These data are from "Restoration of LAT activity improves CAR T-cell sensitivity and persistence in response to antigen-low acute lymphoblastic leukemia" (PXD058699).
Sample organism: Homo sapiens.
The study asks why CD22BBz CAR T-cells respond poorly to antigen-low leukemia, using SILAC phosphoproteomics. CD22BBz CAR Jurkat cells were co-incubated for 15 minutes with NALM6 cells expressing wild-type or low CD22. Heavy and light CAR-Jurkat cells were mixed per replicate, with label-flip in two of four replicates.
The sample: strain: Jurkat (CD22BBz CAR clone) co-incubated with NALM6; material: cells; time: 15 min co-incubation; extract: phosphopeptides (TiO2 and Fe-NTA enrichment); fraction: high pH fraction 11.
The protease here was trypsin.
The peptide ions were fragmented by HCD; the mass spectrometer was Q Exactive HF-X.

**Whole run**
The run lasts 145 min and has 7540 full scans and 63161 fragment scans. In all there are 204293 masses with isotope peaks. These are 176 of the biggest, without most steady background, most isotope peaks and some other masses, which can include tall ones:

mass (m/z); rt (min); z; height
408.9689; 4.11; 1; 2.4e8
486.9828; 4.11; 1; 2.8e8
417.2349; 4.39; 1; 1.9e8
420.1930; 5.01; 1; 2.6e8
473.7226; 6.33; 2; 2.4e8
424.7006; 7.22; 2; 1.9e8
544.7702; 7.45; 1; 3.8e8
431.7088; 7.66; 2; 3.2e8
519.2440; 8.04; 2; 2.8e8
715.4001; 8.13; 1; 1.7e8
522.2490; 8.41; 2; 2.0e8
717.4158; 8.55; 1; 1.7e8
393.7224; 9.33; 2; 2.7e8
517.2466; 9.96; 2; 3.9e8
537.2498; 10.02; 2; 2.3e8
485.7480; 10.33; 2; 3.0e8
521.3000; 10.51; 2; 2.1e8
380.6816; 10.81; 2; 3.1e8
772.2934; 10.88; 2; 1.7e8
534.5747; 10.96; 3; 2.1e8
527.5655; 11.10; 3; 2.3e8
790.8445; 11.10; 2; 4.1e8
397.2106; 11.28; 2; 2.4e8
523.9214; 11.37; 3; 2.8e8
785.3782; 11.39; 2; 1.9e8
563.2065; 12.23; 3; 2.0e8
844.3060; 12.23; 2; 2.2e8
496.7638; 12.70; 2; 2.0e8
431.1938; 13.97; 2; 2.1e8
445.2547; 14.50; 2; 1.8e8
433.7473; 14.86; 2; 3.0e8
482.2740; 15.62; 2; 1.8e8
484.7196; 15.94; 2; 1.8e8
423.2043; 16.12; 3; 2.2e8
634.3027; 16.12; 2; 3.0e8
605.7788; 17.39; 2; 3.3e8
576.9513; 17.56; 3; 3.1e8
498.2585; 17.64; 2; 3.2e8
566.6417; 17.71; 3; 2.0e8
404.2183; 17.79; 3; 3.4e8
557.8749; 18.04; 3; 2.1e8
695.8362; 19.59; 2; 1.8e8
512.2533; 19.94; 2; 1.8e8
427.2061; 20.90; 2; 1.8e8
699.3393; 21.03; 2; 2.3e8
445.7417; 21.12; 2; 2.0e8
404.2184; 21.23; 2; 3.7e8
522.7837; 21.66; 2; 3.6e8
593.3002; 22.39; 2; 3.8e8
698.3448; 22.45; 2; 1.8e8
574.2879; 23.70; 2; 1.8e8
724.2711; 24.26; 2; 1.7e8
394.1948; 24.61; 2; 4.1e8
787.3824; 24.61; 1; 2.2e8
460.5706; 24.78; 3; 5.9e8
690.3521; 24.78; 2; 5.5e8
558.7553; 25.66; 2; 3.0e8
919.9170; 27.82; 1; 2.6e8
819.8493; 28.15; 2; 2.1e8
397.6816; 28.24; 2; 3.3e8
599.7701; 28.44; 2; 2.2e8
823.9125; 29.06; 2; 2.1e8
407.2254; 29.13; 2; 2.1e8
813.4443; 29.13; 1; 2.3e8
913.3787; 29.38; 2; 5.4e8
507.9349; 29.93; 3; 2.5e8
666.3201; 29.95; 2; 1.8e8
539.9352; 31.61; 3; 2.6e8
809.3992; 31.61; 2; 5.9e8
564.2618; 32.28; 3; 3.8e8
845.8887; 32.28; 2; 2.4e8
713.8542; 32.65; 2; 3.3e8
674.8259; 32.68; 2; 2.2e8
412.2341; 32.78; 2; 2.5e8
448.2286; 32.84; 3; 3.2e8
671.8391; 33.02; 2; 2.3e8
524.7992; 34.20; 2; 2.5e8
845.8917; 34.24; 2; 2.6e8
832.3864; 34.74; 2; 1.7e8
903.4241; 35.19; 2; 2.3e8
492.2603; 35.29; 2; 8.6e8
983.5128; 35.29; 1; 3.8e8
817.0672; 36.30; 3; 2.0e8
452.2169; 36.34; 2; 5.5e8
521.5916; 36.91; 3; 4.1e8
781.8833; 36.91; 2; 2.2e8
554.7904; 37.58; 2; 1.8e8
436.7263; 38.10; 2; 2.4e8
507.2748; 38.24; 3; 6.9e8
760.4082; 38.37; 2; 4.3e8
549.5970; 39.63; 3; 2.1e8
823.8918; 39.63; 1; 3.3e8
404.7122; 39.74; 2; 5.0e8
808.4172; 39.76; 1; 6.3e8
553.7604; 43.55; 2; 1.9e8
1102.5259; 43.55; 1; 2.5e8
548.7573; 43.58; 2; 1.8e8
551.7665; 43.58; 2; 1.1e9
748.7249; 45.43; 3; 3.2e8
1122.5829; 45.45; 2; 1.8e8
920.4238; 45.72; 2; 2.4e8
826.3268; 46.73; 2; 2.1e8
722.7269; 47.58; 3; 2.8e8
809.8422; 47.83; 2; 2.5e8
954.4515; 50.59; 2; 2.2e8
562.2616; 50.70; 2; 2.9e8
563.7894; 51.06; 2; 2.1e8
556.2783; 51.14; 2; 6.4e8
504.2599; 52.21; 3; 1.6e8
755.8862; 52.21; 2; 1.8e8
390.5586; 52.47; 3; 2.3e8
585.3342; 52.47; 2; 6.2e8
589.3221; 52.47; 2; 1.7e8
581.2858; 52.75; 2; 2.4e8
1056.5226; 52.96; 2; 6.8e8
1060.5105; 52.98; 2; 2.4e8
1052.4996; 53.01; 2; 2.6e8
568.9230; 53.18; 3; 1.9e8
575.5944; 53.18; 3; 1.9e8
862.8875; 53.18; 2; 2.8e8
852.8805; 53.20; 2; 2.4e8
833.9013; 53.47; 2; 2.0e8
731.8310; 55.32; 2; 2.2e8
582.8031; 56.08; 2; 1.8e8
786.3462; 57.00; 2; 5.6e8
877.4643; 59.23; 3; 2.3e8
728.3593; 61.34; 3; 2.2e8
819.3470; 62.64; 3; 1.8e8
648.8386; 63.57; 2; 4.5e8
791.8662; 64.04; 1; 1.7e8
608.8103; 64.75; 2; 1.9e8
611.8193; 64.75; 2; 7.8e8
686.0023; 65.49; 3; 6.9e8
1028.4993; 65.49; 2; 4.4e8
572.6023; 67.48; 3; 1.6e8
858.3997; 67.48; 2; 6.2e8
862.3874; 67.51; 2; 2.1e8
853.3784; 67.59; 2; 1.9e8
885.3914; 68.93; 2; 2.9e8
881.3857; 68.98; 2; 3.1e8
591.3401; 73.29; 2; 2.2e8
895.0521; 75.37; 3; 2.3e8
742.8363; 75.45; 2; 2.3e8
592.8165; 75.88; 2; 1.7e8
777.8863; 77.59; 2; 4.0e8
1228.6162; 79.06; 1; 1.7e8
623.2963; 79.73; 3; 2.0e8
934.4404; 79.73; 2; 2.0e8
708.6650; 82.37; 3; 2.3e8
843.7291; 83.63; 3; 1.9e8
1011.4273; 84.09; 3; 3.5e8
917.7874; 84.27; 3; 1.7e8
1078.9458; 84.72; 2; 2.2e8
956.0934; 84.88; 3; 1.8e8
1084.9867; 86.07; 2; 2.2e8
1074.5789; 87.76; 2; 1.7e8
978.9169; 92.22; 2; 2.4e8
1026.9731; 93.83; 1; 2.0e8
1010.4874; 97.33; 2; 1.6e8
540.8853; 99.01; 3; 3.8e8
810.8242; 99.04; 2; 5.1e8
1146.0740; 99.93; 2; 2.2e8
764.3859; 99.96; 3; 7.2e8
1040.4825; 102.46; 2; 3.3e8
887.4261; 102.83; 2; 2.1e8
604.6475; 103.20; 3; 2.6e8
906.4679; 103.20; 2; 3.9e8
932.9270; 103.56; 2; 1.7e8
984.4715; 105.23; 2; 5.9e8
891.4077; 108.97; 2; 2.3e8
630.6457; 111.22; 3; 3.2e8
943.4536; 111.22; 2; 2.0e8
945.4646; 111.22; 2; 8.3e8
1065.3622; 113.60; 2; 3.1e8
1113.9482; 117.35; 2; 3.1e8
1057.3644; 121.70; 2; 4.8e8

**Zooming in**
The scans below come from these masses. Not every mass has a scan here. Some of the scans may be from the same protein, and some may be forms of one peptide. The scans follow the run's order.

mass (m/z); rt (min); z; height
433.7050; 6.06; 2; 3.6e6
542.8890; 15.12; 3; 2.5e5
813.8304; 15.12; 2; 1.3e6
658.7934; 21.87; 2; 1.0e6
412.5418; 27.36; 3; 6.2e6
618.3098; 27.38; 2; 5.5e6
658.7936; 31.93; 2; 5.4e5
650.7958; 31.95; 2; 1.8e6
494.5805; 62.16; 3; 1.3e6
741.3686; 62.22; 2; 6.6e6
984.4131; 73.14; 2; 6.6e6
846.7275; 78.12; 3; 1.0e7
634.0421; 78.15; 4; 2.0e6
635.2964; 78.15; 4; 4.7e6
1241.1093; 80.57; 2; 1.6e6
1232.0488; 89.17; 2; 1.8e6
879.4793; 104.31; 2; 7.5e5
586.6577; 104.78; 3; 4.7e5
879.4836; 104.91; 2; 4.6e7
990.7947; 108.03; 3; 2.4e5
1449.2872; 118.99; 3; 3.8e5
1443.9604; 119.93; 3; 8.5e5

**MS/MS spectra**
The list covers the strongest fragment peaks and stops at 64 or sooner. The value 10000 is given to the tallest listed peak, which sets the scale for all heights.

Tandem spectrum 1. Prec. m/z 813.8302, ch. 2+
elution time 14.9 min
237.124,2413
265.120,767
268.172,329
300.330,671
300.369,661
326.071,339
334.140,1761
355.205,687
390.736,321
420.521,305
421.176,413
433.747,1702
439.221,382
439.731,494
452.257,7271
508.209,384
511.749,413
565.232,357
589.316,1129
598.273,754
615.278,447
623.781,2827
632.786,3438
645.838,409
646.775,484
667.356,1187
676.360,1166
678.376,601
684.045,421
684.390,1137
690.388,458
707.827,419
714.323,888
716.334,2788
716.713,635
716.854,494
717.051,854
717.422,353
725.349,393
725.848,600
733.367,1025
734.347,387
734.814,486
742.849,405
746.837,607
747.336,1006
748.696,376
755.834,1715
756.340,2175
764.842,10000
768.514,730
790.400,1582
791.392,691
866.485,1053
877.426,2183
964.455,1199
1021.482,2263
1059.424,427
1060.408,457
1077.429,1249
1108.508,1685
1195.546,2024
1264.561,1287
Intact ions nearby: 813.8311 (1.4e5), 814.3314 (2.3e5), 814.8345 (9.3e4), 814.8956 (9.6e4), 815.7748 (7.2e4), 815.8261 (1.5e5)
Interpretation: TYS(ph)SSGSSGGSHPSSR(+6)
Est. probability: 0.98
Ions assigned: y_2 268.17, y_3 355.21, y_4 452.26, y_5 589.32, y_7 733.37, y_8 790.40, y_9 877.43, y_9²⁺ 439.22, y_10 964.46, y_11 1021.48, y_12 1108.51, y_13 1195.55, y_13²⁺ 598.27, b_2 265.12, y_7-NH3 716.33, y_14-H3PO4 1264.56, y_14-H3PO4²⁺ 632.79, y_15-H3PO4²⁺ 714.32, b_3-H3PO4 334.14, b_4-H3PO4 421.18, b_5-H3PO4 508.21, b_6-H3PO4 565.23, b_12-H3PO4 1077.43, a_2 237.12, prec-H3PO4²⁺ 764.84

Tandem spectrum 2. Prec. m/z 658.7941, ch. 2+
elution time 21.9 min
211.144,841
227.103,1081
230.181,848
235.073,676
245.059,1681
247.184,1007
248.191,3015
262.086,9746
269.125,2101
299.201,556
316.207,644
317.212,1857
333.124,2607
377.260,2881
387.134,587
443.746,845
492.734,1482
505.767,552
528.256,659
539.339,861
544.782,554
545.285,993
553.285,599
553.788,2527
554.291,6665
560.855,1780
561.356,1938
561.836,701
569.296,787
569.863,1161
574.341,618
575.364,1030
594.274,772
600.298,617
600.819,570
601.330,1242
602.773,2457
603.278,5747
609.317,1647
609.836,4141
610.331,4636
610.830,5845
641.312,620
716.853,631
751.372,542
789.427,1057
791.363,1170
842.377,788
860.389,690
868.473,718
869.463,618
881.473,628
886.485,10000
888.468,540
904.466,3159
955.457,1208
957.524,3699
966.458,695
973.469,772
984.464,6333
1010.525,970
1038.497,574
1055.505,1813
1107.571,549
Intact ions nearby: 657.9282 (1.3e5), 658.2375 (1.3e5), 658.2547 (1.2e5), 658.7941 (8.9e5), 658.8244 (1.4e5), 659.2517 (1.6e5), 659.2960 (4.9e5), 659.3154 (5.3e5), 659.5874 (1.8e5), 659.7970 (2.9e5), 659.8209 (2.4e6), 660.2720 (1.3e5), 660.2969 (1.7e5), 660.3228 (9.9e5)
Interpretation: NM(ox)APSQQS(ph)PVR(+6)
Est. probability: 0.98
Ions assigned: y_3 377.26, y_8 984.46, y_8²⁺ 492.73, y_9 1055.51, y_9²⁺ 528.26, b_2 262.09, b_3 333.12, y_5-H3PO4 574.34, y_7-H3PO4 789.43, y_8-H3PO4 886.49, y_8-H2O 966.46, y_8-H3PO4²⁺ 443.75, y_9-H3PO4 957.52, b_2-NH3 245.06, b_3-CH4SO 269.13

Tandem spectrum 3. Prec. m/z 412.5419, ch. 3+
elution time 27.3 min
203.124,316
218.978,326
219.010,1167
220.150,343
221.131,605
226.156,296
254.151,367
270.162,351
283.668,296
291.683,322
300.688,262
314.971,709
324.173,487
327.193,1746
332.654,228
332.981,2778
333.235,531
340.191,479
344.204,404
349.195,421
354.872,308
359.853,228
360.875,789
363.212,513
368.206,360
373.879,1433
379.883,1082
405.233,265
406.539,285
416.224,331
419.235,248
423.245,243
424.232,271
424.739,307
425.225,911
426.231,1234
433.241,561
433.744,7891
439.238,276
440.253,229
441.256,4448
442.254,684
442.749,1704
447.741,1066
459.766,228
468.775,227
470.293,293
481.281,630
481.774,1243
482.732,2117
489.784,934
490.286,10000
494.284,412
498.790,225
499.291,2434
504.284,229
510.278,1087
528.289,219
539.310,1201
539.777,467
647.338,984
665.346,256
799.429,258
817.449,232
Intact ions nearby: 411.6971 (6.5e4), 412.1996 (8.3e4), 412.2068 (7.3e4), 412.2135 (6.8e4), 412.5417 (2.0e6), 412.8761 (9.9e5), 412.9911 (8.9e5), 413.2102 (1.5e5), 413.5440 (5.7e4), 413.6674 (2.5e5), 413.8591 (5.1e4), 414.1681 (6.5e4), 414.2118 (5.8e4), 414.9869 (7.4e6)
Interpretation: GTLGR(+6)HS(ph)PYR(+6)
Est. probability: 0.98
Ions assigned: y_2 344.20, y_3 441.26, y_3²⁺ 221.13, y_7²⁺ 482.73, y_8³⁺ 359.85, y_3-H2O 423.25, y_3-NH3 424.23, y_4-H3PO4 510.28, y_5-H3PO4 647.34, y_5-H3PO4²⁺ 324.17, y_6-H3PO4²⁺ 405.23, y_7-H3PO4²⁺ 433.74, y_8-H3PO4²⁺ 490.29, b_3-H2O 254.15, b_7-H3PO4²⁺ 349.20, prec-H3PO4³⁺ 379.88, prec-H2O³⁺ 406.54, internal-GR(+6) 220.15, internal-LGR(+6) 333.24, internal-LGR(+6)H 470.29

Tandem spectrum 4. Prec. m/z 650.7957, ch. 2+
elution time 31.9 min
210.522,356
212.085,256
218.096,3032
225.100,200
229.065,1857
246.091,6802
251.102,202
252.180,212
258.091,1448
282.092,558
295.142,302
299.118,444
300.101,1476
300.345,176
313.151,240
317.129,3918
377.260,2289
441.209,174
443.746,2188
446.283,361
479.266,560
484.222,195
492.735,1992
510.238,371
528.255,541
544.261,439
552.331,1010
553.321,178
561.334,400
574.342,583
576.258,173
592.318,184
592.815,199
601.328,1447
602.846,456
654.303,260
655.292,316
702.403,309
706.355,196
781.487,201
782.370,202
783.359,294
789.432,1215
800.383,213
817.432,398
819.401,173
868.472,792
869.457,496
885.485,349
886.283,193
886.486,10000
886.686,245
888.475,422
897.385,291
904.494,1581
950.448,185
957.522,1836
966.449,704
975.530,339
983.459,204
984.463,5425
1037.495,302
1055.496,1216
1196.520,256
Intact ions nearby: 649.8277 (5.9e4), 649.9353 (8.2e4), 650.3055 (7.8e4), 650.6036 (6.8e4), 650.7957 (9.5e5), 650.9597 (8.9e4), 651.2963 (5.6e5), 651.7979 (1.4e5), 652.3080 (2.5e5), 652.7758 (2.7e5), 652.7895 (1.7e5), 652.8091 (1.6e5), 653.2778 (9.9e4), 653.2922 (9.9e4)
Compared with scan 2, the neutral mass is about 16.00 Da lighter. Recurring here: that scan's y_3, y_8, y_8²⁺, y_9 and y_9²⁺. Shifted by that mass: scan 2's b_2 to 246.09, b_3 to 317.13.
Interpretation: NMAPSQQS(ph)PVR(+6)
Est. probability: 0.99
Ions assigned: y_3 377.26, y_4 544.26, y_6 800.38, y_8 984.46, y_8²⁺ 492.74, y_9 1055.50, y_9²⁺ 528.26, b_2 246.09, b_3 317.13, y_4-H3PO4 446.28, y_5-H3PO4 574.34, y_5-H2O 654.30, y_5-NH3 655.29, y_6-H3PO4 702.40, y_6-H2O 782.37, y_6-NH3 783.36, y_7-H3PO4 789.43, y_8-H3PO4 886.49, y_8-H2O 966.45, y_8-H3PO4²⁺ 443.75, y_8-NH3²⁺ 484.22, y_9-H3PO4 957.52, y_9-H2O 1037.50, y_9-H3PO4²⁺ 479.27, b_2-NH3 229.07, b_3-H2O 299.12, b_3-NH3 300.10, a_2 218.10, internal-PSQ-H2O 295.14, internal-PSQ 313.15, internal-PSQQ 441.21

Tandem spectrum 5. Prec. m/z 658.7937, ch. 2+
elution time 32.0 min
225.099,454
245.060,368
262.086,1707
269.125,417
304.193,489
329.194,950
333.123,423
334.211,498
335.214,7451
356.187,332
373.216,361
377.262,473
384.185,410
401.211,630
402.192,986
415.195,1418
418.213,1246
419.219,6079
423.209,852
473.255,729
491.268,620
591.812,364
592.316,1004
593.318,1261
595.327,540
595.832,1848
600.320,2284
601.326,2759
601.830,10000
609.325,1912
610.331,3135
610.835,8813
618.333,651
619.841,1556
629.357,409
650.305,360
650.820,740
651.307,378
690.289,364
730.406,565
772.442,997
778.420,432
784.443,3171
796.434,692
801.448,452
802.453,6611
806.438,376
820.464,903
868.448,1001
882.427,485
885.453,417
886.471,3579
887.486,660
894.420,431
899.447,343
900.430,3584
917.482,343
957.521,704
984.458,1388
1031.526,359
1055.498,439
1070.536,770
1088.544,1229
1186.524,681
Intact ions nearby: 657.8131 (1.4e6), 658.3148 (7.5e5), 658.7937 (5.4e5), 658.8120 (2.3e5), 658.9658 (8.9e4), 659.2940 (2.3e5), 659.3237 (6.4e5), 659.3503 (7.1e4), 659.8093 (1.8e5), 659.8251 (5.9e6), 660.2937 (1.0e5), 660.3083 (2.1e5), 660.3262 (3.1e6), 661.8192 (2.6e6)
Interpretation: NM(ox)APSQQS(ph)PVR(+6)
Est. probability: 0.40
Ions assigned: y_3 377.26, y_8 984.46, y_9 1055.50, b_2 262.09, b_3 333.12, y_9-H3PO4 957.52, b_2-NH3 245.06, b_3-CH4SO 269.13

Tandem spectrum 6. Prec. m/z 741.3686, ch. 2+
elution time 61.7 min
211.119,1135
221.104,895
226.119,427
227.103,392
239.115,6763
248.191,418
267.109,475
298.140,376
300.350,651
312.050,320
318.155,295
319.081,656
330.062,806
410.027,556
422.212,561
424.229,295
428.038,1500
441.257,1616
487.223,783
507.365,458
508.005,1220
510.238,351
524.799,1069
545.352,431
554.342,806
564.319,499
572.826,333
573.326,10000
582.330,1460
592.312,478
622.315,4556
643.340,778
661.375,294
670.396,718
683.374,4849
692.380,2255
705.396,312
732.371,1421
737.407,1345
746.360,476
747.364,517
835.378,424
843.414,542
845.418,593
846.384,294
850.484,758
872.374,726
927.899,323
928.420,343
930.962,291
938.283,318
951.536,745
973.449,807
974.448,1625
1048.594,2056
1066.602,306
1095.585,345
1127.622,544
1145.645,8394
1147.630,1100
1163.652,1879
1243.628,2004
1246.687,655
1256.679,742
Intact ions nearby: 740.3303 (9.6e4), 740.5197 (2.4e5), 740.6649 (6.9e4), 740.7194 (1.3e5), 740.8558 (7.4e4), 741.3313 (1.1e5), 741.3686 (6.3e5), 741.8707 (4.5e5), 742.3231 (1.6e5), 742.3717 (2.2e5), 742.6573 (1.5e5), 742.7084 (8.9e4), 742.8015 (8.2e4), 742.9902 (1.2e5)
Interpretation: HTPPTIGGS(ph)LPYR(+6)
Est. probability: 0.98
Ions assigned: y_3 441.26, y_4 554.34, y_7 835.38, y_11 1243.63, y_11²⁺ 622.32, b_2 239.12, y_3-NH3 424.23, y_7-H3PO4 737.41, y_8-H3PO4 850.48, y_9-H3PO4 951.54, y_10-H3PO4 1048.59, y_10-H3PO4²⁺ 524.80, y_11-H3PO4 1145.65, y_11-H3PO4²⁺ 573.33, y_12-H3PO4 1246.69, b_2-H2O 221.10, b_3-H2O 318.16, a_2 211.12, prec-H3PO4²⁺ 692.38

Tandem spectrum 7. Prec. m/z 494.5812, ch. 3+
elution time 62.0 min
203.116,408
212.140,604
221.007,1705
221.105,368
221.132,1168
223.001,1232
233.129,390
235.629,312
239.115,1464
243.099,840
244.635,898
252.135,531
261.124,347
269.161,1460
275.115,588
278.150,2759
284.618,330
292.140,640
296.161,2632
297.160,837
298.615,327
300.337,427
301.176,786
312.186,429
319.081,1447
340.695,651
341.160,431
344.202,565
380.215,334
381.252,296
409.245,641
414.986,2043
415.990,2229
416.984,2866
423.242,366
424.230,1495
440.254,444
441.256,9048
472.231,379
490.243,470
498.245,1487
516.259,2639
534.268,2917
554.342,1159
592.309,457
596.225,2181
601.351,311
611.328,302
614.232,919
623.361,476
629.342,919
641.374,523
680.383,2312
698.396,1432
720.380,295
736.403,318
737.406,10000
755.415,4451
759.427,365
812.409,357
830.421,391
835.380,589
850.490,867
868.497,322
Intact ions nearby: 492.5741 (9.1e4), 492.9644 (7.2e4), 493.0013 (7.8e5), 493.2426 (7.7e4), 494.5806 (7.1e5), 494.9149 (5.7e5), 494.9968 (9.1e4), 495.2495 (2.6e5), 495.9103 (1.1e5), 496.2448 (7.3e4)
Interpretation: HT(ph)PPTIGGSLPYR(+6)
Est. probability: 0.85
Runners-up: HTPPT(ph)IGGSLPYR(+6) - 0.10; HTPPTIGGS(ph)LPYR(+6) - 0.05
Same sequence; the site is what is uncertain.
Ions assigned, taking the likeliest candidate: y_2 344.20, y_3 441.26, y_3²⁺ 221.13, y_4 554.34, y_5 641.37, y_6 698.40, y_7 755.42, y_8 868.50, b_2 319.08, b_5 614.23, y_3-H2O 423.24, y_3-NH3 424.23, y_4-NH3²⁺ 269.16, y_5-H2O 623.36, y_5-H2O²⁺ 312.19, y_6-H2O 680.38, y_6-H2O²⁺ 340.70, y_7-H2O 737.41, y_8-H2O 850.49, b_2-H3PO4 221.11, b_5-H3PO4 516.26, b_5-H2O 596.23, b_5-H2O²⁺ 298.62, b_6-H3PO4 629.34, b_9-H3PO4 830.42, internal-PY-CO 233.13, internal-PY 261.12, internal-PPT-H2O 278.15, internal-PPT 296.16, internal-PPTI 409.25

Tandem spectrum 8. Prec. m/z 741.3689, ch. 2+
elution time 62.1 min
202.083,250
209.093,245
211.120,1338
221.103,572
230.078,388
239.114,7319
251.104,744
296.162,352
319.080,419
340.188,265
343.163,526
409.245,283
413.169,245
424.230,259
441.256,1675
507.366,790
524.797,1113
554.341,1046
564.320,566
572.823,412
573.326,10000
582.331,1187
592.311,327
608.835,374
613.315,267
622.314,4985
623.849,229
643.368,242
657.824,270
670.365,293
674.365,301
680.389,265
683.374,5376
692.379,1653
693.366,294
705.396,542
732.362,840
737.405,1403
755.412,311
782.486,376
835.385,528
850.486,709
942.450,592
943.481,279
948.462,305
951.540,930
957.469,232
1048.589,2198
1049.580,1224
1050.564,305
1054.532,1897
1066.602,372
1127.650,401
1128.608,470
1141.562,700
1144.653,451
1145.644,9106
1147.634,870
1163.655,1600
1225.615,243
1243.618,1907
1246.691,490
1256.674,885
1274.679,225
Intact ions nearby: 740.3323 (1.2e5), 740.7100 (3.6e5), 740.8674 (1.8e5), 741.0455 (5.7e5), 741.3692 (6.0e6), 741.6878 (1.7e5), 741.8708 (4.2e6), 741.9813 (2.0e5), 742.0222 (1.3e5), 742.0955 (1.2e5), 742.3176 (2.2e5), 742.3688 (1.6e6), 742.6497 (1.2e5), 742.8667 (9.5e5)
The same precursor as scan 6 and at about the same time. Recurring here: that scan's b_2, y_3, y_4, y_7, y_11 and y_11²⁺.
Interpretation: HTPPTIGGS(ph)LPYR(+6)
Est. probability: 0.99
Ions assigned: y_3 441.26, y_4 554.34, y_7 835.39, y_8 948.46, y_11 1243.62, y_11²⁺ 622.31, b_2 239.11, y_3-NH3 424.23, y_6-H3PO4 680.39, y_7-H3PO4 737.41, y_8-H3PO4 850.49, y_9-H3PO4 951.54, y_10-H3PO4 1048.59, y_10-H3PO4²⁺ 524.80, y_11-H3PO4 1145.64, y_11-H2O 1225.62, y_11-H3PO4²⁺ 573.33, y_12-H3PO4 1246.69, y_12-H3PO4²⁺ 623.85, b_2-H2O 221.10, a_2 211.12, prec-H3PO4²⁺ 692.38, prec-H2O²⁺ 732.36, internal-TPP 296.16, internal-PPTI 409.25

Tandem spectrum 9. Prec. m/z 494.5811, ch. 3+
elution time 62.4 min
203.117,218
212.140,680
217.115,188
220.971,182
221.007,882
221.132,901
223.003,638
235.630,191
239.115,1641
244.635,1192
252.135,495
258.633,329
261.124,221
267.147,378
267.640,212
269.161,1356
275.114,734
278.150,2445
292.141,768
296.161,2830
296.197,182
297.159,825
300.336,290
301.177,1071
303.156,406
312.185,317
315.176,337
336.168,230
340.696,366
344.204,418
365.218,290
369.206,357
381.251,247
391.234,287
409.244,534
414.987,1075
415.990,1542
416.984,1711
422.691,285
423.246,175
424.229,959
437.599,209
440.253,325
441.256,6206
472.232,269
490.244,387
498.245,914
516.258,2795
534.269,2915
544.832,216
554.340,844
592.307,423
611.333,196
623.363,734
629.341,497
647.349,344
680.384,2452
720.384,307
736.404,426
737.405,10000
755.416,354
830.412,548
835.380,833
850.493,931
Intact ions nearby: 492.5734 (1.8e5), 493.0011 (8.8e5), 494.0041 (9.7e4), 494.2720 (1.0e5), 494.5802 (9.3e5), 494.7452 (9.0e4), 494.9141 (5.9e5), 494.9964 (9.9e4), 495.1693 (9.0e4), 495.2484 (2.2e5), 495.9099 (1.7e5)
The same precursor as scan 7 and at about the same time. A modification may sit on another residue here, which would move the fragments between the two sites. The peaks in common include scan 7's y_2, y_3, y_3²⁺ and y_4.
Interpretation: HTPPTIGGS(ph)LPYR(+6)
Est. probability: 0.99
Ions assigned: y_2 344.20, y_3 441.26, y_3²⁺ 221.13, y_4 554.34, y_7 835.38, b_2 239.12, b_3 336.17, b_4²⁺ 217.12, b_5 534.27, b_5²⁺ 267.64, b_6 647.35, y_3-H2O 423.25, y_3-NH3 424.23, y_4-NH3²⁺ 269.16, y_5-H3PO4 623.36, y_5-H3PO4²⁺ 312.19, y_6-H3PO4 680.38, y_6-H3PO4²⁺ 340.70, y_7-H3PO4 737.41, y_7-H3PO4²⁺ 369.21, y_8-H3PO4 850.49, b_5-H2O 516.26, b_5-H2O²⁺ 258.63, b_6-H2O 629.34, b_6-H2O²⁺ 315.18, b_9-H3PO4 830.41, internal-PY 261.12, internal-TPP-H2O 278.15, internal-TPP 296.16, internal-PPTI 409.24

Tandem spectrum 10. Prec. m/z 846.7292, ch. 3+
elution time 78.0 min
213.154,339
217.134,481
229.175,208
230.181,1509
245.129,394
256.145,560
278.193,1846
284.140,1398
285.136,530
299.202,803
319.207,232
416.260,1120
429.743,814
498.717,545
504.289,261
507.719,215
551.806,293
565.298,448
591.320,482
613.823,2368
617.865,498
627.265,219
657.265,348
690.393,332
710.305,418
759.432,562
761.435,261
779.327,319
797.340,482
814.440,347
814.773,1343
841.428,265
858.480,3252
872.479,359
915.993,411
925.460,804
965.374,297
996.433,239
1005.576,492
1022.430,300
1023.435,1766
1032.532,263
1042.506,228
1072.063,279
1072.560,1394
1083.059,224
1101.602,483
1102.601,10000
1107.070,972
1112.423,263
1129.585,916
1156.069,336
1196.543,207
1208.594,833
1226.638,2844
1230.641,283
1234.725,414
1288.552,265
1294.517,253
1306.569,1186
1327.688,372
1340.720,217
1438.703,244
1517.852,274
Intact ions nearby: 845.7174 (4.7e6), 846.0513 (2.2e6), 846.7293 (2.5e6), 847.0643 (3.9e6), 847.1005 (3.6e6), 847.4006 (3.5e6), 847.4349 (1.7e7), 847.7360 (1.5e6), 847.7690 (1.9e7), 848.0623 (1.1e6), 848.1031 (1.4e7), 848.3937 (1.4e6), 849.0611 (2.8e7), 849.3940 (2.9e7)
Interpretation: FHDTSS(ph)PLM(ox)VTPPSAEAHWAVR(+6)
Est. probability: 0.60
Runners-up: FHDTS(ph)SPLM(ox)VTPPSAEAHWAVR(+6) - 0.20; FHDT(ph)SSPLM(ox)VTPPSAEAHWAVR(+6) - 0.10
Same sequence; the site is what is uncertain.
Ions assigned, taking the likeliest candidate: y_9 1032.53, y_10 1129.59, y_10²⁺ 565.30, y_11 1226.64, y_11²⁺ 613.82, y_12 1327.69, b_2 285.14, b_8 965.37, b_9 1112.42, b_14²⁺ 797.34, b_6-H3PO4 657.27, b_9-H3PO4²⁺ 507.72, b_11-H2O 1294.52

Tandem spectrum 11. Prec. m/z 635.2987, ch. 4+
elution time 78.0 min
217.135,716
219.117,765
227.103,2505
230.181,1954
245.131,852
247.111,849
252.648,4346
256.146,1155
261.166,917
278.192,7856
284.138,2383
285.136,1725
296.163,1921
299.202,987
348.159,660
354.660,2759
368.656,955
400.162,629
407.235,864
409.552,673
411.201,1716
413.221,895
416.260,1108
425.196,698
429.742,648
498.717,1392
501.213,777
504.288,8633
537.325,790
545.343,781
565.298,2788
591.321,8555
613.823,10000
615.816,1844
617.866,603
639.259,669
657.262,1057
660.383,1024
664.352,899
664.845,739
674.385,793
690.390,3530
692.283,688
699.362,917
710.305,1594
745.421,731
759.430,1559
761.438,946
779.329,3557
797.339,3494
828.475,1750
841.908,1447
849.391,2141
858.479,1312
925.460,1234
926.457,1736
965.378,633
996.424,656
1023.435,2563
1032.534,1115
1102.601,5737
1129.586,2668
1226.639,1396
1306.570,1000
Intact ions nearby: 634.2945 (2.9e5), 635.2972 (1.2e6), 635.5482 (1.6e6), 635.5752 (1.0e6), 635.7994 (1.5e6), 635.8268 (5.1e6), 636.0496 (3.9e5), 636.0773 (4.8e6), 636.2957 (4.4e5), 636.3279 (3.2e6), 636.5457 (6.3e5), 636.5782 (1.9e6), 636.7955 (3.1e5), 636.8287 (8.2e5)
Interpretation: FHDTSS(ph)PLM(ox)VTPPSAEAHWAVR(+6)
Est. probability: 0.75
Runners-up: FHDTS(ph)SPLM(ox)VTPPSAEAHWAVR(+6) - 0.20
Same sequence; the site is what is uncertain.
Ions assigned, taking the likeliest candidate: y_4 537.33, y_5 674.39, y_6 745.42, y_9 1032.53, y_10 1129.59, y_10²⁺ 565.30, y_11 1226.64, y_11²⁺ 613.82, y_11³⁺ 409.55, y_12²⁺ 664.35, b_2 285.14, b_3 400.16, b_4 501.21, b_8 965.38, b_14²⁺ 797.34, b_6-H3PO4 657.26, internal-TPP 296.16, internal-M(ox)VT 348.16

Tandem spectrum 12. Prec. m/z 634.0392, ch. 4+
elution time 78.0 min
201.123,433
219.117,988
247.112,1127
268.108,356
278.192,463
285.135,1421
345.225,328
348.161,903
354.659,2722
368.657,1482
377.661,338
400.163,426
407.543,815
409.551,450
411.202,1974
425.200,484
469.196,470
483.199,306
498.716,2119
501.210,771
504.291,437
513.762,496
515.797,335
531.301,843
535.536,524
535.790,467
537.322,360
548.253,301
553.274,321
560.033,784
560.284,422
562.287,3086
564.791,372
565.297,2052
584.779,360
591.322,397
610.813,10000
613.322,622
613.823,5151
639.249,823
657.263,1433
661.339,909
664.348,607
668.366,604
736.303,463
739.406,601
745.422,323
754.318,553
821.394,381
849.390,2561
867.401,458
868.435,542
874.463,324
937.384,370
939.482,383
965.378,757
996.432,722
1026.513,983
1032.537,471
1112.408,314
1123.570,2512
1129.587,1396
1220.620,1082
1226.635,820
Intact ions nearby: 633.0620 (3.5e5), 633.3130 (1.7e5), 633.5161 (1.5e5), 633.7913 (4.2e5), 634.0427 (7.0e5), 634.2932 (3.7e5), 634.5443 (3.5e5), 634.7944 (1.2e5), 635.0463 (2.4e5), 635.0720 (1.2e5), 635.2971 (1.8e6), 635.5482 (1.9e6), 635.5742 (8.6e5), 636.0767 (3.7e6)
Interpretation: FHDTSS(ph)PLM(ox)VTPPSAEAHWAVR via the M+1 peak
Est. probability: 0.70
Runners-up: FHDTS(ph)SPLM(ox)VTPPSAEAHWAVR via the M+1 peak - 0.20
Same sequence; the site is what is uncertain.
Ions assigned, taking the likeliest candidate: y_3 345.23, y_4 531.30, y_5 668.37, y_6 739.41, y_7 868.44, y_8 939.48, y_9 1026.51, y_9²⁺ 513.76, y_10 1123.57, y_10²⁺ 562.29, y_11 1220.62, y_11²⁺ 610.81, y_11³⁺ 407.54, y_12²⁺ 661.34, b_2 285.14, b_3 400.16, b_4 501.21, b_8 965.38, b_8²⁺ 483.20, b_9 1112.41, y_10-H2O²⁺ 553.27, b_6-H3PO4 657.26, b_7-H3PO4 754.32, b_7-H3PO4²⁺ 377.66, b_8-H3PO4 867.40, a_8 937.38, internal-VT 201.12, internal-M(ox)V-CO 219.12, internal-M(ox)V 247.11, internal-M(ox)VT 348.16

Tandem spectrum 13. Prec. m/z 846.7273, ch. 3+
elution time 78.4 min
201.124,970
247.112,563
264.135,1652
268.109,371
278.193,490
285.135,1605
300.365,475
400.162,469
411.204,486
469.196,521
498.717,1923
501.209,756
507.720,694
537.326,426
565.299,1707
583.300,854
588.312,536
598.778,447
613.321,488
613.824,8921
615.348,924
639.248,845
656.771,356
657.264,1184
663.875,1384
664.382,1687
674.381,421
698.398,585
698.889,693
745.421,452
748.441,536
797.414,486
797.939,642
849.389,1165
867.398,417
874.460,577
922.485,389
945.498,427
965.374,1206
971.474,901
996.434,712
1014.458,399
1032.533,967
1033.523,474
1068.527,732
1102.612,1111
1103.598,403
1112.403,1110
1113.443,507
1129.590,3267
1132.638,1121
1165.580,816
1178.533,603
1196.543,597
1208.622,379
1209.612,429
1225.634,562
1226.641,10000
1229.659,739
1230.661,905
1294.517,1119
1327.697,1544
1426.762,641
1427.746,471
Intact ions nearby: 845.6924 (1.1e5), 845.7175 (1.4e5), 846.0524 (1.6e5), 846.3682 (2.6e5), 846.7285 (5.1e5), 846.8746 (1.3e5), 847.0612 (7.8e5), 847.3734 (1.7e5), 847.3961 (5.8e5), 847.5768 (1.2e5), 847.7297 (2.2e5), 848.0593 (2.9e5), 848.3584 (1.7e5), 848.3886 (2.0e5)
Interpretation: FHDTSS(ph)PLM(ox)VTPPSAEAHWAVR(+6)
Est. probability: 0.70
Runners-up: FHDTS(ph)SPLM(ox)VTPPSAEAHWAVR(+6) - 0.25
Same sequence; the site is what is uncertain.
Ions assigned, taking the likeliest candidate: y_4 537.33, y_5 674.38, y_6 745.42, y_7 874.46, y_8 945.50, y_9 1032.53, y_10 1129.59, y_10²⁺ 565.30, y_11 1226.64, y_11²⁺ 613.82, y_12 1327.70, y_13 1426.76, b_2 285.14, b_3 400.16, b_4 501.21, b_8 965.37, b_9 1112.40, b_11²⁺ 656.77, y_11-H2O 1208.62, y_11-NH3 1209.61, b_6-H3PO4 657.26, b_8-H3PO4 867.40, b_9-H3PO4²⁺ 507.72, b_11-H2O 1294.52, internal-VT 201.12, internal-M(ox)V 247.11

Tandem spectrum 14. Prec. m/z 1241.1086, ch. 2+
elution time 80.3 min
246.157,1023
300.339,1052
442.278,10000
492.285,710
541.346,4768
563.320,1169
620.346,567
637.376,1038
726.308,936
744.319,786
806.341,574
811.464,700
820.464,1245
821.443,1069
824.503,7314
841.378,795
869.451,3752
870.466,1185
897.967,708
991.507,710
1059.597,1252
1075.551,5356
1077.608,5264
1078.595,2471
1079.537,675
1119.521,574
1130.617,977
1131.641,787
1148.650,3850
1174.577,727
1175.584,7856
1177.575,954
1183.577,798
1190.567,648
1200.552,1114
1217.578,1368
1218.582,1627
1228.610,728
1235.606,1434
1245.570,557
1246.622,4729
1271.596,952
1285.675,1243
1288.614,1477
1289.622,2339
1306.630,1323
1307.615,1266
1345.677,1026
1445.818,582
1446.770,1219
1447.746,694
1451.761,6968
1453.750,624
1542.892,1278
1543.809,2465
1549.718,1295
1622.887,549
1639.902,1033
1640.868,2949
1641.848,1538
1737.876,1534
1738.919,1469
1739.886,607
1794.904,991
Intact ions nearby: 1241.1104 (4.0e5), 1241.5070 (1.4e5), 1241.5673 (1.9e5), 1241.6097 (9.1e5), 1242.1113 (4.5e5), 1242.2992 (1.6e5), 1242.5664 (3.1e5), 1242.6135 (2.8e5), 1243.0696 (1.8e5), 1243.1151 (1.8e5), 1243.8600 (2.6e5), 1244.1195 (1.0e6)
Interpretation: LSEGEGNGPPPTVAPSS(ph)PSVVPVAR
Est. probability: 0.90
Runners-up: LSEGEGNGPPPTVAPS(ph)SPSVVPVAR - 0.05
Same sequence; the site is what is uncertain.
Ions assigned, taking the likeliest candidate: y_2 246.16, y_4 442.28, y_5 541.35, y_8 824.50, y_9 991.51, y_11 1175.58, y_12 1246.62, y_13 1345.68, y_15 1543.81, y_16 1640.87, y_17 1737.88, y_17²⁺ 869.45, y_18 1794.90, y_18²⁺ 897.97, b_8 744.32, b_9 841.38, b_13 1235.61, b_14 1306.63, y_11-H3PO4 1077.61, y_12-H3PO4 1148.65, y_12-H2O 1228.61, y_15-H3PO4 1445.82, y_16-H3PO4 1542.89, y_17-H3PO4 1639.90, y_17-H3PO4²⁺ 820.46, b_8-H2O 726.31, b_13-H2O 1217.58, b_13-NH3 1218.58, b_14-H2O 1288.61, b_14-NH3 1289.62, internal-PPPTV 492.29, internal-PPPTVA 563.32

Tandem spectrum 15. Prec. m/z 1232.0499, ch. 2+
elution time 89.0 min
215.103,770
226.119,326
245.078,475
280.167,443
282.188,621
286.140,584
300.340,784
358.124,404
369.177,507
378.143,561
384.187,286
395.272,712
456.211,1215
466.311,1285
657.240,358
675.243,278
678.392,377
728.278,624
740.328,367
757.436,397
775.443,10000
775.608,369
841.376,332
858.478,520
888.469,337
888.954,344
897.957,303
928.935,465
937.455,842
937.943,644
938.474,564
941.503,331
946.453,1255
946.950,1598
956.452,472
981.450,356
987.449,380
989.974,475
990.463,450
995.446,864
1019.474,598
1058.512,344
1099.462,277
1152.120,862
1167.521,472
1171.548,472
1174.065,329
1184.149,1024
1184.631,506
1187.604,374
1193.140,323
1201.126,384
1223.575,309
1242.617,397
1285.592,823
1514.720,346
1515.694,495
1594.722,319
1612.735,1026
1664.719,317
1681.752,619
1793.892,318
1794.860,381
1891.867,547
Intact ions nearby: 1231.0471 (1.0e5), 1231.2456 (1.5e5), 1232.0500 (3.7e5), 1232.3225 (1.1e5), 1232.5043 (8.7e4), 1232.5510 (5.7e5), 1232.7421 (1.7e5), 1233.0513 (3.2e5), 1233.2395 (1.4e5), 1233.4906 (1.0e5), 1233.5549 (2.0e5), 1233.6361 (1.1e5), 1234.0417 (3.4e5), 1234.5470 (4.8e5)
Interpretation: DVATSPIS(ph)PTENNTT(ph)PPDALTR(+6)
Est. probability: 0.99
Ions assigned: y_2 282.19, y_3 395.27, y_4 466.31, y_6 678.39, y_7 775.44, y_8 956.45, y_10 1171.55, y_11 1285.59, y_13 1515.69, y_14 1612.74, y_17²⁺ 995.45, b_2 215.10, b_3 286.14, y_7-H2O 757.44, y_8-H3PO4 858.48, y_11-H3PO4 1187.60, y_14-H2O 1594.72, y_15-H3PO4 1681.75, y_15-H3PO4²⁺ 841.38, y_17-H3PO4²⁺ 946.45, y_18-H3PO4²⁺ 989.97, b_4-H2O 369.18, b_5-H2O 456.21, internal-PIS(ph) 378.14, y_17-H3PO4²⁺ isotope 946.95

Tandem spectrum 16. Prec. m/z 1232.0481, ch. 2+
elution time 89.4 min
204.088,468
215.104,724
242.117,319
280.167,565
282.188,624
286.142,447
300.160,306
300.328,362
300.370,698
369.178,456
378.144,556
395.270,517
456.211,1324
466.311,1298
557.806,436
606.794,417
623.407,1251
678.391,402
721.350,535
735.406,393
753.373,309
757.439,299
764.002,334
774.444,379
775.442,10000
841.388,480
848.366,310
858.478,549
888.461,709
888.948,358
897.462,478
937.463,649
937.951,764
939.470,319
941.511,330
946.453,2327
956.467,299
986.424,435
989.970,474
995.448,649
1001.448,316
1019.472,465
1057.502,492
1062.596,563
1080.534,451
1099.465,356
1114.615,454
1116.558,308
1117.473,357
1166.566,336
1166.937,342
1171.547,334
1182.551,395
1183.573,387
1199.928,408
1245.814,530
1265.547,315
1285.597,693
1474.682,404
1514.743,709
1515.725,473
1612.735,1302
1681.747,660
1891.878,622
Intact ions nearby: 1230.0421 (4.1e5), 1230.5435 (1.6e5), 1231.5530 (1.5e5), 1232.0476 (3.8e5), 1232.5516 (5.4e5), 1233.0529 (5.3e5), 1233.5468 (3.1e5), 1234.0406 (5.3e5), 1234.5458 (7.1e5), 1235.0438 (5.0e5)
Same precursor as scan 15 and at about the same time. Recurring here: scan 15's y_4, y_6, y_7, y_8, y_10, y_11, y_14 and y_17²⁺.
Interpretation: DVATSPIS(ph)PTENNTT(ph)PPDALTR(+6)
Est. probability: 0.98
Ions assigned: y_2 282.19, y_3 395.27, y_4 466.31, y_6 678.39, y_7 775.44, y_8 956.47, y_9 1057.50, y_10 1171.55, y_11 1285.60, y_14 1612.74, y_17²⁺ 995.45, b_2 215.10, b_3 286.14, y_7-H2O 757.44, y_8-H3PO4 858.48, y_14-H3PO4 1514.74, y_15-H3PO4 1681.75, y_15-H3PO4²⁺ 841.39, y_17-H3PO4 1891.88, y_17-H3PO4²⁺ 946.45, y_17-H2O²⁺ 986.42, y_18-H3PO4²⁺ 989.97, b_4-H2O 369.18, b_5-H2O 456.21, b_8-H3PO4 753.37, b_11-H3PO4 1080.53, internal-PIS(ph) 378.14

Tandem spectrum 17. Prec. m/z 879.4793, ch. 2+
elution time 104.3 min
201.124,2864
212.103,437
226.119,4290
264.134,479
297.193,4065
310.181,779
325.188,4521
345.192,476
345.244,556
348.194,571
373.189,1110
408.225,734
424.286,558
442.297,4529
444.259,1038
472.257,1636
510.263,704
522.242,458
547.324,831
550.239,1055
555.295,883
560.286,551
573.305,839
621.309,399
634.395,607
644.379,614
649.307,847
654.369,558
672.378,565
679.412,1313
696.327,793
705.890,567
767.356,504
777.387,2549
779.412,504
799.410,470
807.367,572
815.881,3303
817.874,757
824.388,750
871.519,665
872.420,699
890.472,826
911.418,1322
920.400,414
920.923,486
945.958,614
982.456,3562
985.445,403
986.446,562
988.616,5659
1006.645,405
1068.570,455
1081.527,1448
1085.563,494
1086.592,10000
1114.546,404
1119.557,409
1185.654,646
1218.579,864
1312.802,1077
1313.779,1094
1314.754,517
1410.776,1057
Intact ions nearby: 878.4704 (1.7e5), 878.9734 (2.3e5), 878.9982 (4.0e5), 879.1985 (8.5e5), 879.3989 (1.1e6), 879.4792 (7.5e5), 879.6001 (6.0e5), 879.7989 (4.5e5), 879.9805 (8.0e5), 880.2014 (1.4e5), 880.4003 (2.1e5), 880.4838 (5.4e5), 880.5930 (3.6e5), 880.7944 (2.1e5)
Interpretation: TVFPGAVPVLPAS(ph)PPPK(+4)
Est. probability: 0.99
Ions assigned: y_3 345.24, y_4 442.30, y_7 777.39, y_8 890.47, y_10 1086.59, y_11 1185.65, y_14 1410.78, y_14²⁺ 705.89, b_2 201.12, b_3 348.19, b_6 573.31, b_7 672.38, y_4-H2O 424.29, y_7-H3PO4 679.41, y_10-H3PO4 988.62, y_14-H3PO4 1312.80, b_6-H2O 555.30, b_7-H2O 654.37, a_7 644.38, internal-PGA 226.12, internal-PGAV 325.19, internal-FPGA 373.19

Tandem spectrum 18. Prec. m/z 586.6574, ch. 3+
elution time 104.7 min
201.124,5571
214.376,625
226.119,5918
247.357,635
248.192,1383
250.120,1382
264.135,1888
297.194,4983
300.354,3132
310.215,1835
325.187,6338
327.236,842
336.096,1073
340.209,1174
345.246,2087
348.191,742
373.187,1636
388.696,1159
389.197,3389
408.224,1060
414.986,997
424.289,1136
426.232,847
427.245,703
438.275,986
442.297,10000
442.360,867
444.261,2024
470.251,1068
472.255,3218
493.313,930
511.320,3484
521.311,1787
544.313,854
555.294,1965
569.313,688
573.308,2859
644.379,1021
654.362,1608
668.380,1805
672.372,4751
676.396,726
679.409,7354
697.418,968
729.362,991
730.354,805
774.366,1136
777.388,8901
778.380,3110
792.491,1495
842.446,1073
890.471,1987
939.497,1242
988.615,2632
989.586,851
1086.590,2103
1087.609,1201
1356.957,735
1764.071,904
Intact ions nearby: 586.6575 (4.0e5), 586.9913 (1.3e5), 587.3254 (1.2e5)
The same neutral mass as scan 17, in a different charge state and at about the same time. The peaks in common include that scan's b_3, b_6, b_7, y_3, y_4, y_7, y_8 and y_10.
Interpretation: TVFPGAVPVLPAS(ph)PPPK(+4)
Est. probability: 0.99
Ions assigned: y_2 248.19, y_3 345.25, y_4 442.30, y_7 777.39, y_7²⁺ 389.20, y_8 890.47, y_10 1086.59, b_2 201.12, b_3 348.19, b_6 573.31, b_7 672.37, y_3-H2O 327.24, y_4-H2O 424.29, y_5-H3PO4 511.32, y_7-H3PO4 679.41, y_7-H3PO4²⁺ 340.21, y_8-H3PO4 792.49, y_10-H3PO4 988.62, b_6-H2O 555.29, b_7-H2O 654.36, a_7 644.38, internal-PGA 226.12, internal-PVL 310.22, internal-PGAV 325.19, internal-PAS(ph) 336.10, internal-FPGA 373.19, internal-PGAVPV 521.31

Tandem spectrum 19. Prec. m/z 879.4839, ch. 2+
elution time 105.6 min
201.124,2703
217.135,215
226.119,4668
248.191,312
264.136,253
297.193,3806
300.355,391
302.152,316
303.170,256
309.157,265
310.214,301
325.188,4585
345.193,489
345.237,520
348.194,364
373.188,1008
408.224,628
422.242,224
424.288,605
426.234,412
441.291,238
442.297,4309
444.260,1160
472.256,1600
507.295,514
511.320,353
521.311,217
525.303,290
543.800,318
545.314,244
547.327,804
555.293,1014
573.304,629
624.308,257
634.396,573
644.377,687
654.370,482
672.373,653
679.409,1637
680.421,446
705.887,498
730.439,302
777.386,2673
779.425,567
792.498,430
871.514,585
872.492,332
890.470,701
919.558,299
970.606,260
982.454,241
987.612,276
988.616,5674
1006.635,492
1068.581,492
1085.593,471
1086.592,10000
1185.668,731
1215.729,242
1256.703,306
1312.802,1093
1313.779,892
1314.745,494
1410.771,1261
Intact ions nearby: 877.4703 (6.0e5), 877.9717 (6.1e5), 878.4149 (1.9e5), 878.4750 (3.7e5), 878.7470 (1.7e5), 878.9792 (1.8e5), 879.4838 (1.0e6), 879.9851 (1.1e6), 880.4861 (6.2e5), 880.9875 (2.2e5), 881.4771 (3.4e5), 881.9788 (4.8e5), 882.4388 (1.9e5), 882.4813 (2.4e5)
The same neutral mass as scan 18, in a different charge state. Recurring here: scan 18's b_3, b_6, b_7, y_2, y_4, y_7, y_8 and y_10.
Interpretation: TVFPGAVPVLPAS(ph)PPPK(+4)
Est. probability: 0.99
Ions assigned: y_2 248.19, y_4 442.30, y_7 777.39, y_8 890.47, y_10 1086.59, y_10²⁺ 543.80, y_11 1185.67, y_12 1256.70, y_14 1410.77, y_14²⁺ 705.89, y_15²⁺ 779.43, b_2 201.12, b_3 348.19, b_6 573.30, b_7 672.37, y_4-H2O 424.29, y_5-H3PO4 511.32, y_7-H3PO4 679.41, y_8-H3PO4 792.50, y_10-H3PO4 988.62, y_10-H2O 1068.58, y_14-H3PO4 1312.80, y_15-H3PO4²⁺ 730.44, b_6-H2O 555.29, a_7 644.38, internal-PGA 226.12, internal-FPG 302.15, internal-PVL 310.21, internal-PGAV 325.19, internal-FPGA 373.19, internal-PGAVP 422.24, internal-PGAVPV 521.31

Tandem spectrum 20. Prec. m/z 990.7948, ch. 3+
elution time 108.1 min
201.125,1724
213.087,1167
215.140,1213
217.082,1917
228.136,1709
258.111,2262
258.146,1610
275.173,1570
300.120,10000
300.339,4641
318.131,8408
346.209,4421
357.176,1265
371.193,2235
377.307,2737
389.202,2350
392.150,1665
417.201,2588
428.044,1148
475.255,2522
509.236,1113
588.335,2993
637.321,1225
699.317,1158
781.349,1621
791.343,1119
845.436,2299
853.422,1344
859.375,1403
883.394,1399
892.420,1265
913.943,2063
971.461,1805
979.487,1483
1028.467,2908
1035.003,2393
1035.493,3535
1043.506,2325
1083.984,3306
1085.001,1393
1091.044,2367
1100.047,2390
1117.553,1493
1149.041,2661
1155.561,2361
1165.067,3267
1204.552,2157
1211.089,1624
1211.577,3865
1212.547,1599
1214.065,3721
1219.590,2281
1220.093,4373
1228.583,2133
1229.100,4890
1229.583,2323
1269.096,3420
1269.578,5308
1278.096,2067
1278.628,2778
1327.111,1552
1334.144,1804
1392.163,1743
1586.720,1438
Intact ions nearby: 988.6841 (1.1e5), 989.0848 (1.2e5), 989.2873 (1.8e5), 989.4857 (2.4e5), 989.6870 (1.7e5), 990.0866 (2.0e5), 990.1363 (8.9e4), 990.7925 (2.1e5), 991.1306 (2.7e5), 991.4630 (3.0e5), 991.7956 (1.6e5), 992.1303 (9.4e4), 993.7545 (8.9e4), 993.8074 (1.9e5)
Interpretation: TSEVQELQNDLDRETSS(ph)LQELEAQK
Est. probability: 0.55
Runners-up: TSEVQELQNDLDRETS(ph)SLQELEAQK - 0.40; TSEVQELQNDLDRET(ph)SSLQELEAQK - 0.05
Same sequence; the site is what is uncertain.
Ions assigned, taking the likeliest candidate: y_2 275.17, y_3 346.21, y_4 475.26, y_5 588.34, y_7 845.44, y_10 1212.55, y_15²⁺ 913.94, y_16²⁺ 971.46, y_17²⁺ 1028.47, y_19²⁺ 1149.04, y_22²⁺ 1327.11, b_3 318.13, b_4 417.20, y_2-NH3 258.15, y_17-H3PO4²⁺ 979.49, y_18-H3PO4²⁺ 1043.51, y_18-NH3²⁺ 1083.98, y_19-H3PO4²⁺ 1100.05, y_20-H2O²⁺ 1204.55, y_21-H3PO4²⁺ 1228.58, y_21-NH3²⁺ 1269.10, b_3-H2O 300.12, a_4 389.20, internal-SE 217.08, internal-VQ 228.14, internal-QE 258.11, internal-EVQ 357.18, internal-QEL 371.19

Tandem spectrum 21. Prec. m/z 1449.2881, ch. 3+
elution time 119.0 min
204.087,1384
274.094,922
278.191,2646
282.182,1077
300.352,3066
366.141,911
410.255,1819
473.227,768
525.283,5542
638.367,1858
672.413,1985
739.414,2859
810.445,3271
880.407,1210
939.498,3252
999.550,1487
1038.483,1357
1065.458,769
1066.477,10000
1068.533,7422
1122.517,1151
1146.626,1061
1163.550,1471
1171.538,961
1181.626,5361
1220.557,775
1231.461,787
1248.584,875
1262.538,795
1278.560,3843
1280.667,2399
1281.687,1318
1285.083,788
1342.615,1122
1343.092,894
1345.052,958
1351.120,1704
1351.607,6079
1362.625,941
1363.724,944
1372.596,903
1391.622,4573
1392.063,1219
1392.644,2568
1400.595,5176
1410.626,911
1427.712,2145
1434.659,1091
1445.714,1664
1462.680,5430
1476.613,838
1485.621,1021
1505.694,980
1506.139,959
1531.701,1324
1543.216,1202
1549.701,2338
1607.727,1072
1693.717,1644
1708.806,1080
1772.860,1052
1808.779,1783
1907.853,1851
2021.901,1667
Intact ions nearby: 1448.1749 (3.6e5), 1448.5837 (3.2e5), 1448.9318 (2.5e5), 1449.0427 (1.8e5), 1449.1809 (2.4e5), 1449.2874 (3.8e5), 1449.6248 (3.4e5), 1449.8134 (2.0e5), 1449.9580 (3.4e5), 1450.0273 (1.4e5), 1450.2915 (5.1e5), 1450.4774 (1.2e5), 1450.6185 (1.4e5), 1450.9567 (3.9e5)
Interpretation: LSDASDER(+6)GEPDLASGSDVNGS(ph)TES(ph)FEM(ox)VIEEATIDSATK(+4)
Est. probability: 0.60
Runners-up: LSDASDER(+6)GEPDLASGSDVNGST(ph)ES(ph)FEM(ox)VIEEATIDSATK(+4) - 0.25; LSDASDER(+6)GEPDLASGSDVNGS(ph)T(ph)ESFEM(ox)VIEEATIDSATK(+4) - 0.10
Same sequence; the site is what is uncertain.
Ions assigned, taking the likeliest candidate: y_4 410.26, y_5 525.28, y_6 638.37, y_7 739.41, y_8 810.45, y_9 939.50, y_10 1068.53, y_11 1181.63, y_12 1280.67, y_13 1427.71, b_8 880.41, b_10 1066.48, b_12 1278.56, b_13 1391.62, b_14 1462.68, b_15 1549.70, b_18 1808.78, b_19 1907.85, b_20 2021.90, y_13-CH4SO 1363.72, y_16-H3PO4 1772.86, y_22-H3PO4²⁺ 1220.56, b_15-H2O 1531.70, a_10 1038.48

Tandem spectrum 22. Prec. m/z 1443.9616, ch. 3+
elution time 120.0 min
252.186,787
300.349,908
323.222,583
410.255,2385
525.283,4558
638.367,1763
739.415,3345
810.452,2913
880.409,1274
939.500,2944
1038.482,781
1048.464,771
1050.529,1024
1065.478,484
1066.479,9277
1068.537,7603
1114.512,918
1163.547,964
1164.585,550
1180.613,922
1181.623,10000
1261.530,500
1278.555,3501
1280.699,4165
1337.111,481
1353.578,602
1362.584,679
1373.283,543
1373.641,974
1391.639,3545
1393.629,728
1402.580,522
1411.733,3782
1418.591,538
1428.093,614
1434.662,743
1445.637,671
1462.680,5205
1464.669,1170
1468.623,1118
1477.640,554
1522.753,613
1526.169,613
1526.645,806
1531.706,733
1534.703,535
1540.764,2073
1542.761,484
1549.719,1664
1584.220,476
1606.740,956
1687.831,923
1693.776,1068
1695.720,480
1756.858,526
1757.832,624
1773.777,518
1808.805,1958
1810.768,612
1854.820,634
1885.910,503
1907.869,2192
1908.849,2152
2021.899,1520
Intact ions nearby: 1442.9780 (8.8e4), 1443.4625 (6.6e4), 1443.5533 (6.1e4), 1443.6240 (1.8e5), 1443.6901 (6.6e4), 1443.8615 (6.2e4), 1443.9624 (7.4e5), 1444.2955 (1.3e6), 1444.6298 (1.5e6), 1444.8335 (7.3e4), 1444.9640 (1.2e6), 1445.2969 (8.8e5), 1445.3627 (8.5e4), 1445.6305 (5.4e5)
Interpretation: LSDASDER(+6)GEPDLASGSDVNGS(ph)TES(ph)FEMVIEEATIDSATK(+4)
Est. probability: 0.55
Runners-up: LSDASDER(+6)GEPDLASGSDVNGS(ph)T(ph)ESFEMVIEEATIDSATK(+4) - 0.20; LSDASDER(+6)GEPDLASGSDVNGST(ph)ES(ph)FEMVIEEATIDSATK(+4) - 0.20
Same sequence; the site is what is uncertain.
Ions assigned, taking the likeliest candidate: y_2 252.19, y_3 323.22, y_4 410.26, y_5 525.28, y_6 638.37, y_7 739.42, y_8 810.45, y_9 939.50, y_10 1068.54, y_11 1181.62, y_12 1280.70, y_13 1411.73, y_14 1540.76, y_15 1687.83, y_16 1854.82, y_22²⁺ 1261.53, y_24²⁺ 1362.58, y_28²⁺ 1526.65, b_8 880.41, b_10 1066.48, b_11 1163.55, b_12 1278.56, b_13 1391.64, b_14 1462.68, b_15 1549.72, b_16 1606.74, b_17 1693.78, b_18 1808.81, b_19 1907.87, b_20 2021.90, y_10-H2O 1050.53, y_11-NH3 1164.59, y_14-H2O 1522.75, y_16-H3PO4 1756.86, y_17-H3PO4 1885.91, y_24-H2O²⁺ 1353.58, y_28-H3PO4²⁺ 1477.64, b_10-H2O 1048.46, b_13-H2O 1373.64, b_14-NH3 1445.64, b_15-H2O 1531.71, a_10 1038.48

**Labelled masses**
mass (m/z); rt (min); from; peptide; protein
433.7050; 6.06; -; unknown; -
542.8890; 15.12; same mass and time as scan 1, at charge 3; TYS(ph)SSGSSGGSHPSSR(+6); ABI2
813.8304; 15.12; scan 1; TYS(ph)SSGSSGGSHPSSR(+6); ABI2
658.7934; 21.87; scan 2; NM(ox)APSQQS(ph)PVR(+6); ABI2
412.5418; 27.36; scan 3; GTLGR(+6)HS(ph)PYR(+6); ABI2
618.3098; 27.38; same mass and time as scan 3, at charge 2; GTLGR(+6)HS(ph)PYR(+6); ABI2
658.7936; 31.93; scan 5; NM(ox)APSQQS(ph)PVR(+6) (only a guess); ABI2, if the peptide is right
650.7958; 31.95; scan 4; NMAPSQQS(ph)PVR(+6); ABI2
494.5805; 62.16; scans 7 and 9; HTPPTIGGS(ph)LPYR(+6); ABI2
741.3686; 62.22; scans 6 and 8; HTPPTIGGS(ph)LPYR(+6); ABI2
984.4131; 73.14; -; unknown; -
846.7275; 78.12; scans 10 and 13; FHDTSS(ph)PLM(ox)VTPPSAEAHWAVR(+6) (site uncertain); EPS15L1
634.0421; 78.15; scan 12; FHDTSS(ph)PLM(ox)VTPPSAEAHWAVR via the M+1 peak (site uncertain); EPS15L1
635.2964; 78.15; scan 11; FHDTSS(ph)PLM(ox)VTPPSAEAHWAVR(+6) (site uncertain); EPS15L1
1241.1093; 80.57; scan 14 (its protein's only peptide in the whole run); LSEGEGNGPPPTVAPSS(ph)PSVVPVAR (site uncertain); TBC1D2B (rests on one peptide)
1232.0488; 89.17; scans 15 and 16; DVATSPIS(ph)PTENNTT(ph)PPDALTR(+6); PAK1
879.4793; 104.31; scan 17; TVFPGAVPVLPAS(ph)PPPK(+4); EPS15L1
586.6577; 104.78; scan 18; TVFPGAVPVLPAS(ph)PPPK(+4); EPS15L1
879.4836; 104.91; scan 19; TVFPGAVPVLPAS(ph)PPPK(+4); EPS15L1
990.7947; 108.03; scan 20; TSEVQELQNDLDRETSS(ph)LQELEAQK (site uncertain); EPS15L1
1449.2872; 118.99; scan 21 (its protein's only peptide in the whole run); LSDASDER(+6)GEPDLASGSDVNGS(ph)TES(ph)FEM(ox)VIEEATIDSATK(+4) (site uncertain); FAM91A1 (rests on one peptide)
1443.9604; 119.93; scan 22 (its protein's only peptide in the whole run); LSDASDER(+6)GEPDLASGSDVNGS(ph)TES(ph)FEMVIEEATIDSATK(+4) (site uncertain); FAM91A1 (rests on one peptide)

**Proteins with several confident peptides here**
- Scans 1, 2, 3, 4, 6, 7, 8 and 9: 4 peptides of Abl interactor 2 (ABI2, Q9NYB9). These scans cover residues 190-199, 220-230, 240-255 and 360-372 of its 513 residues. Scan 5 may belong here too.
- Scans 10, 11, 12, 13, 17, 18, 19 and 20: 3 peptides of Epidermal growth factor receptor substrate 15-like 1 (EPS15L1, Q9UBC2). These scans cover residues 103-124, 217-233 and 418-442 of its 864 residues.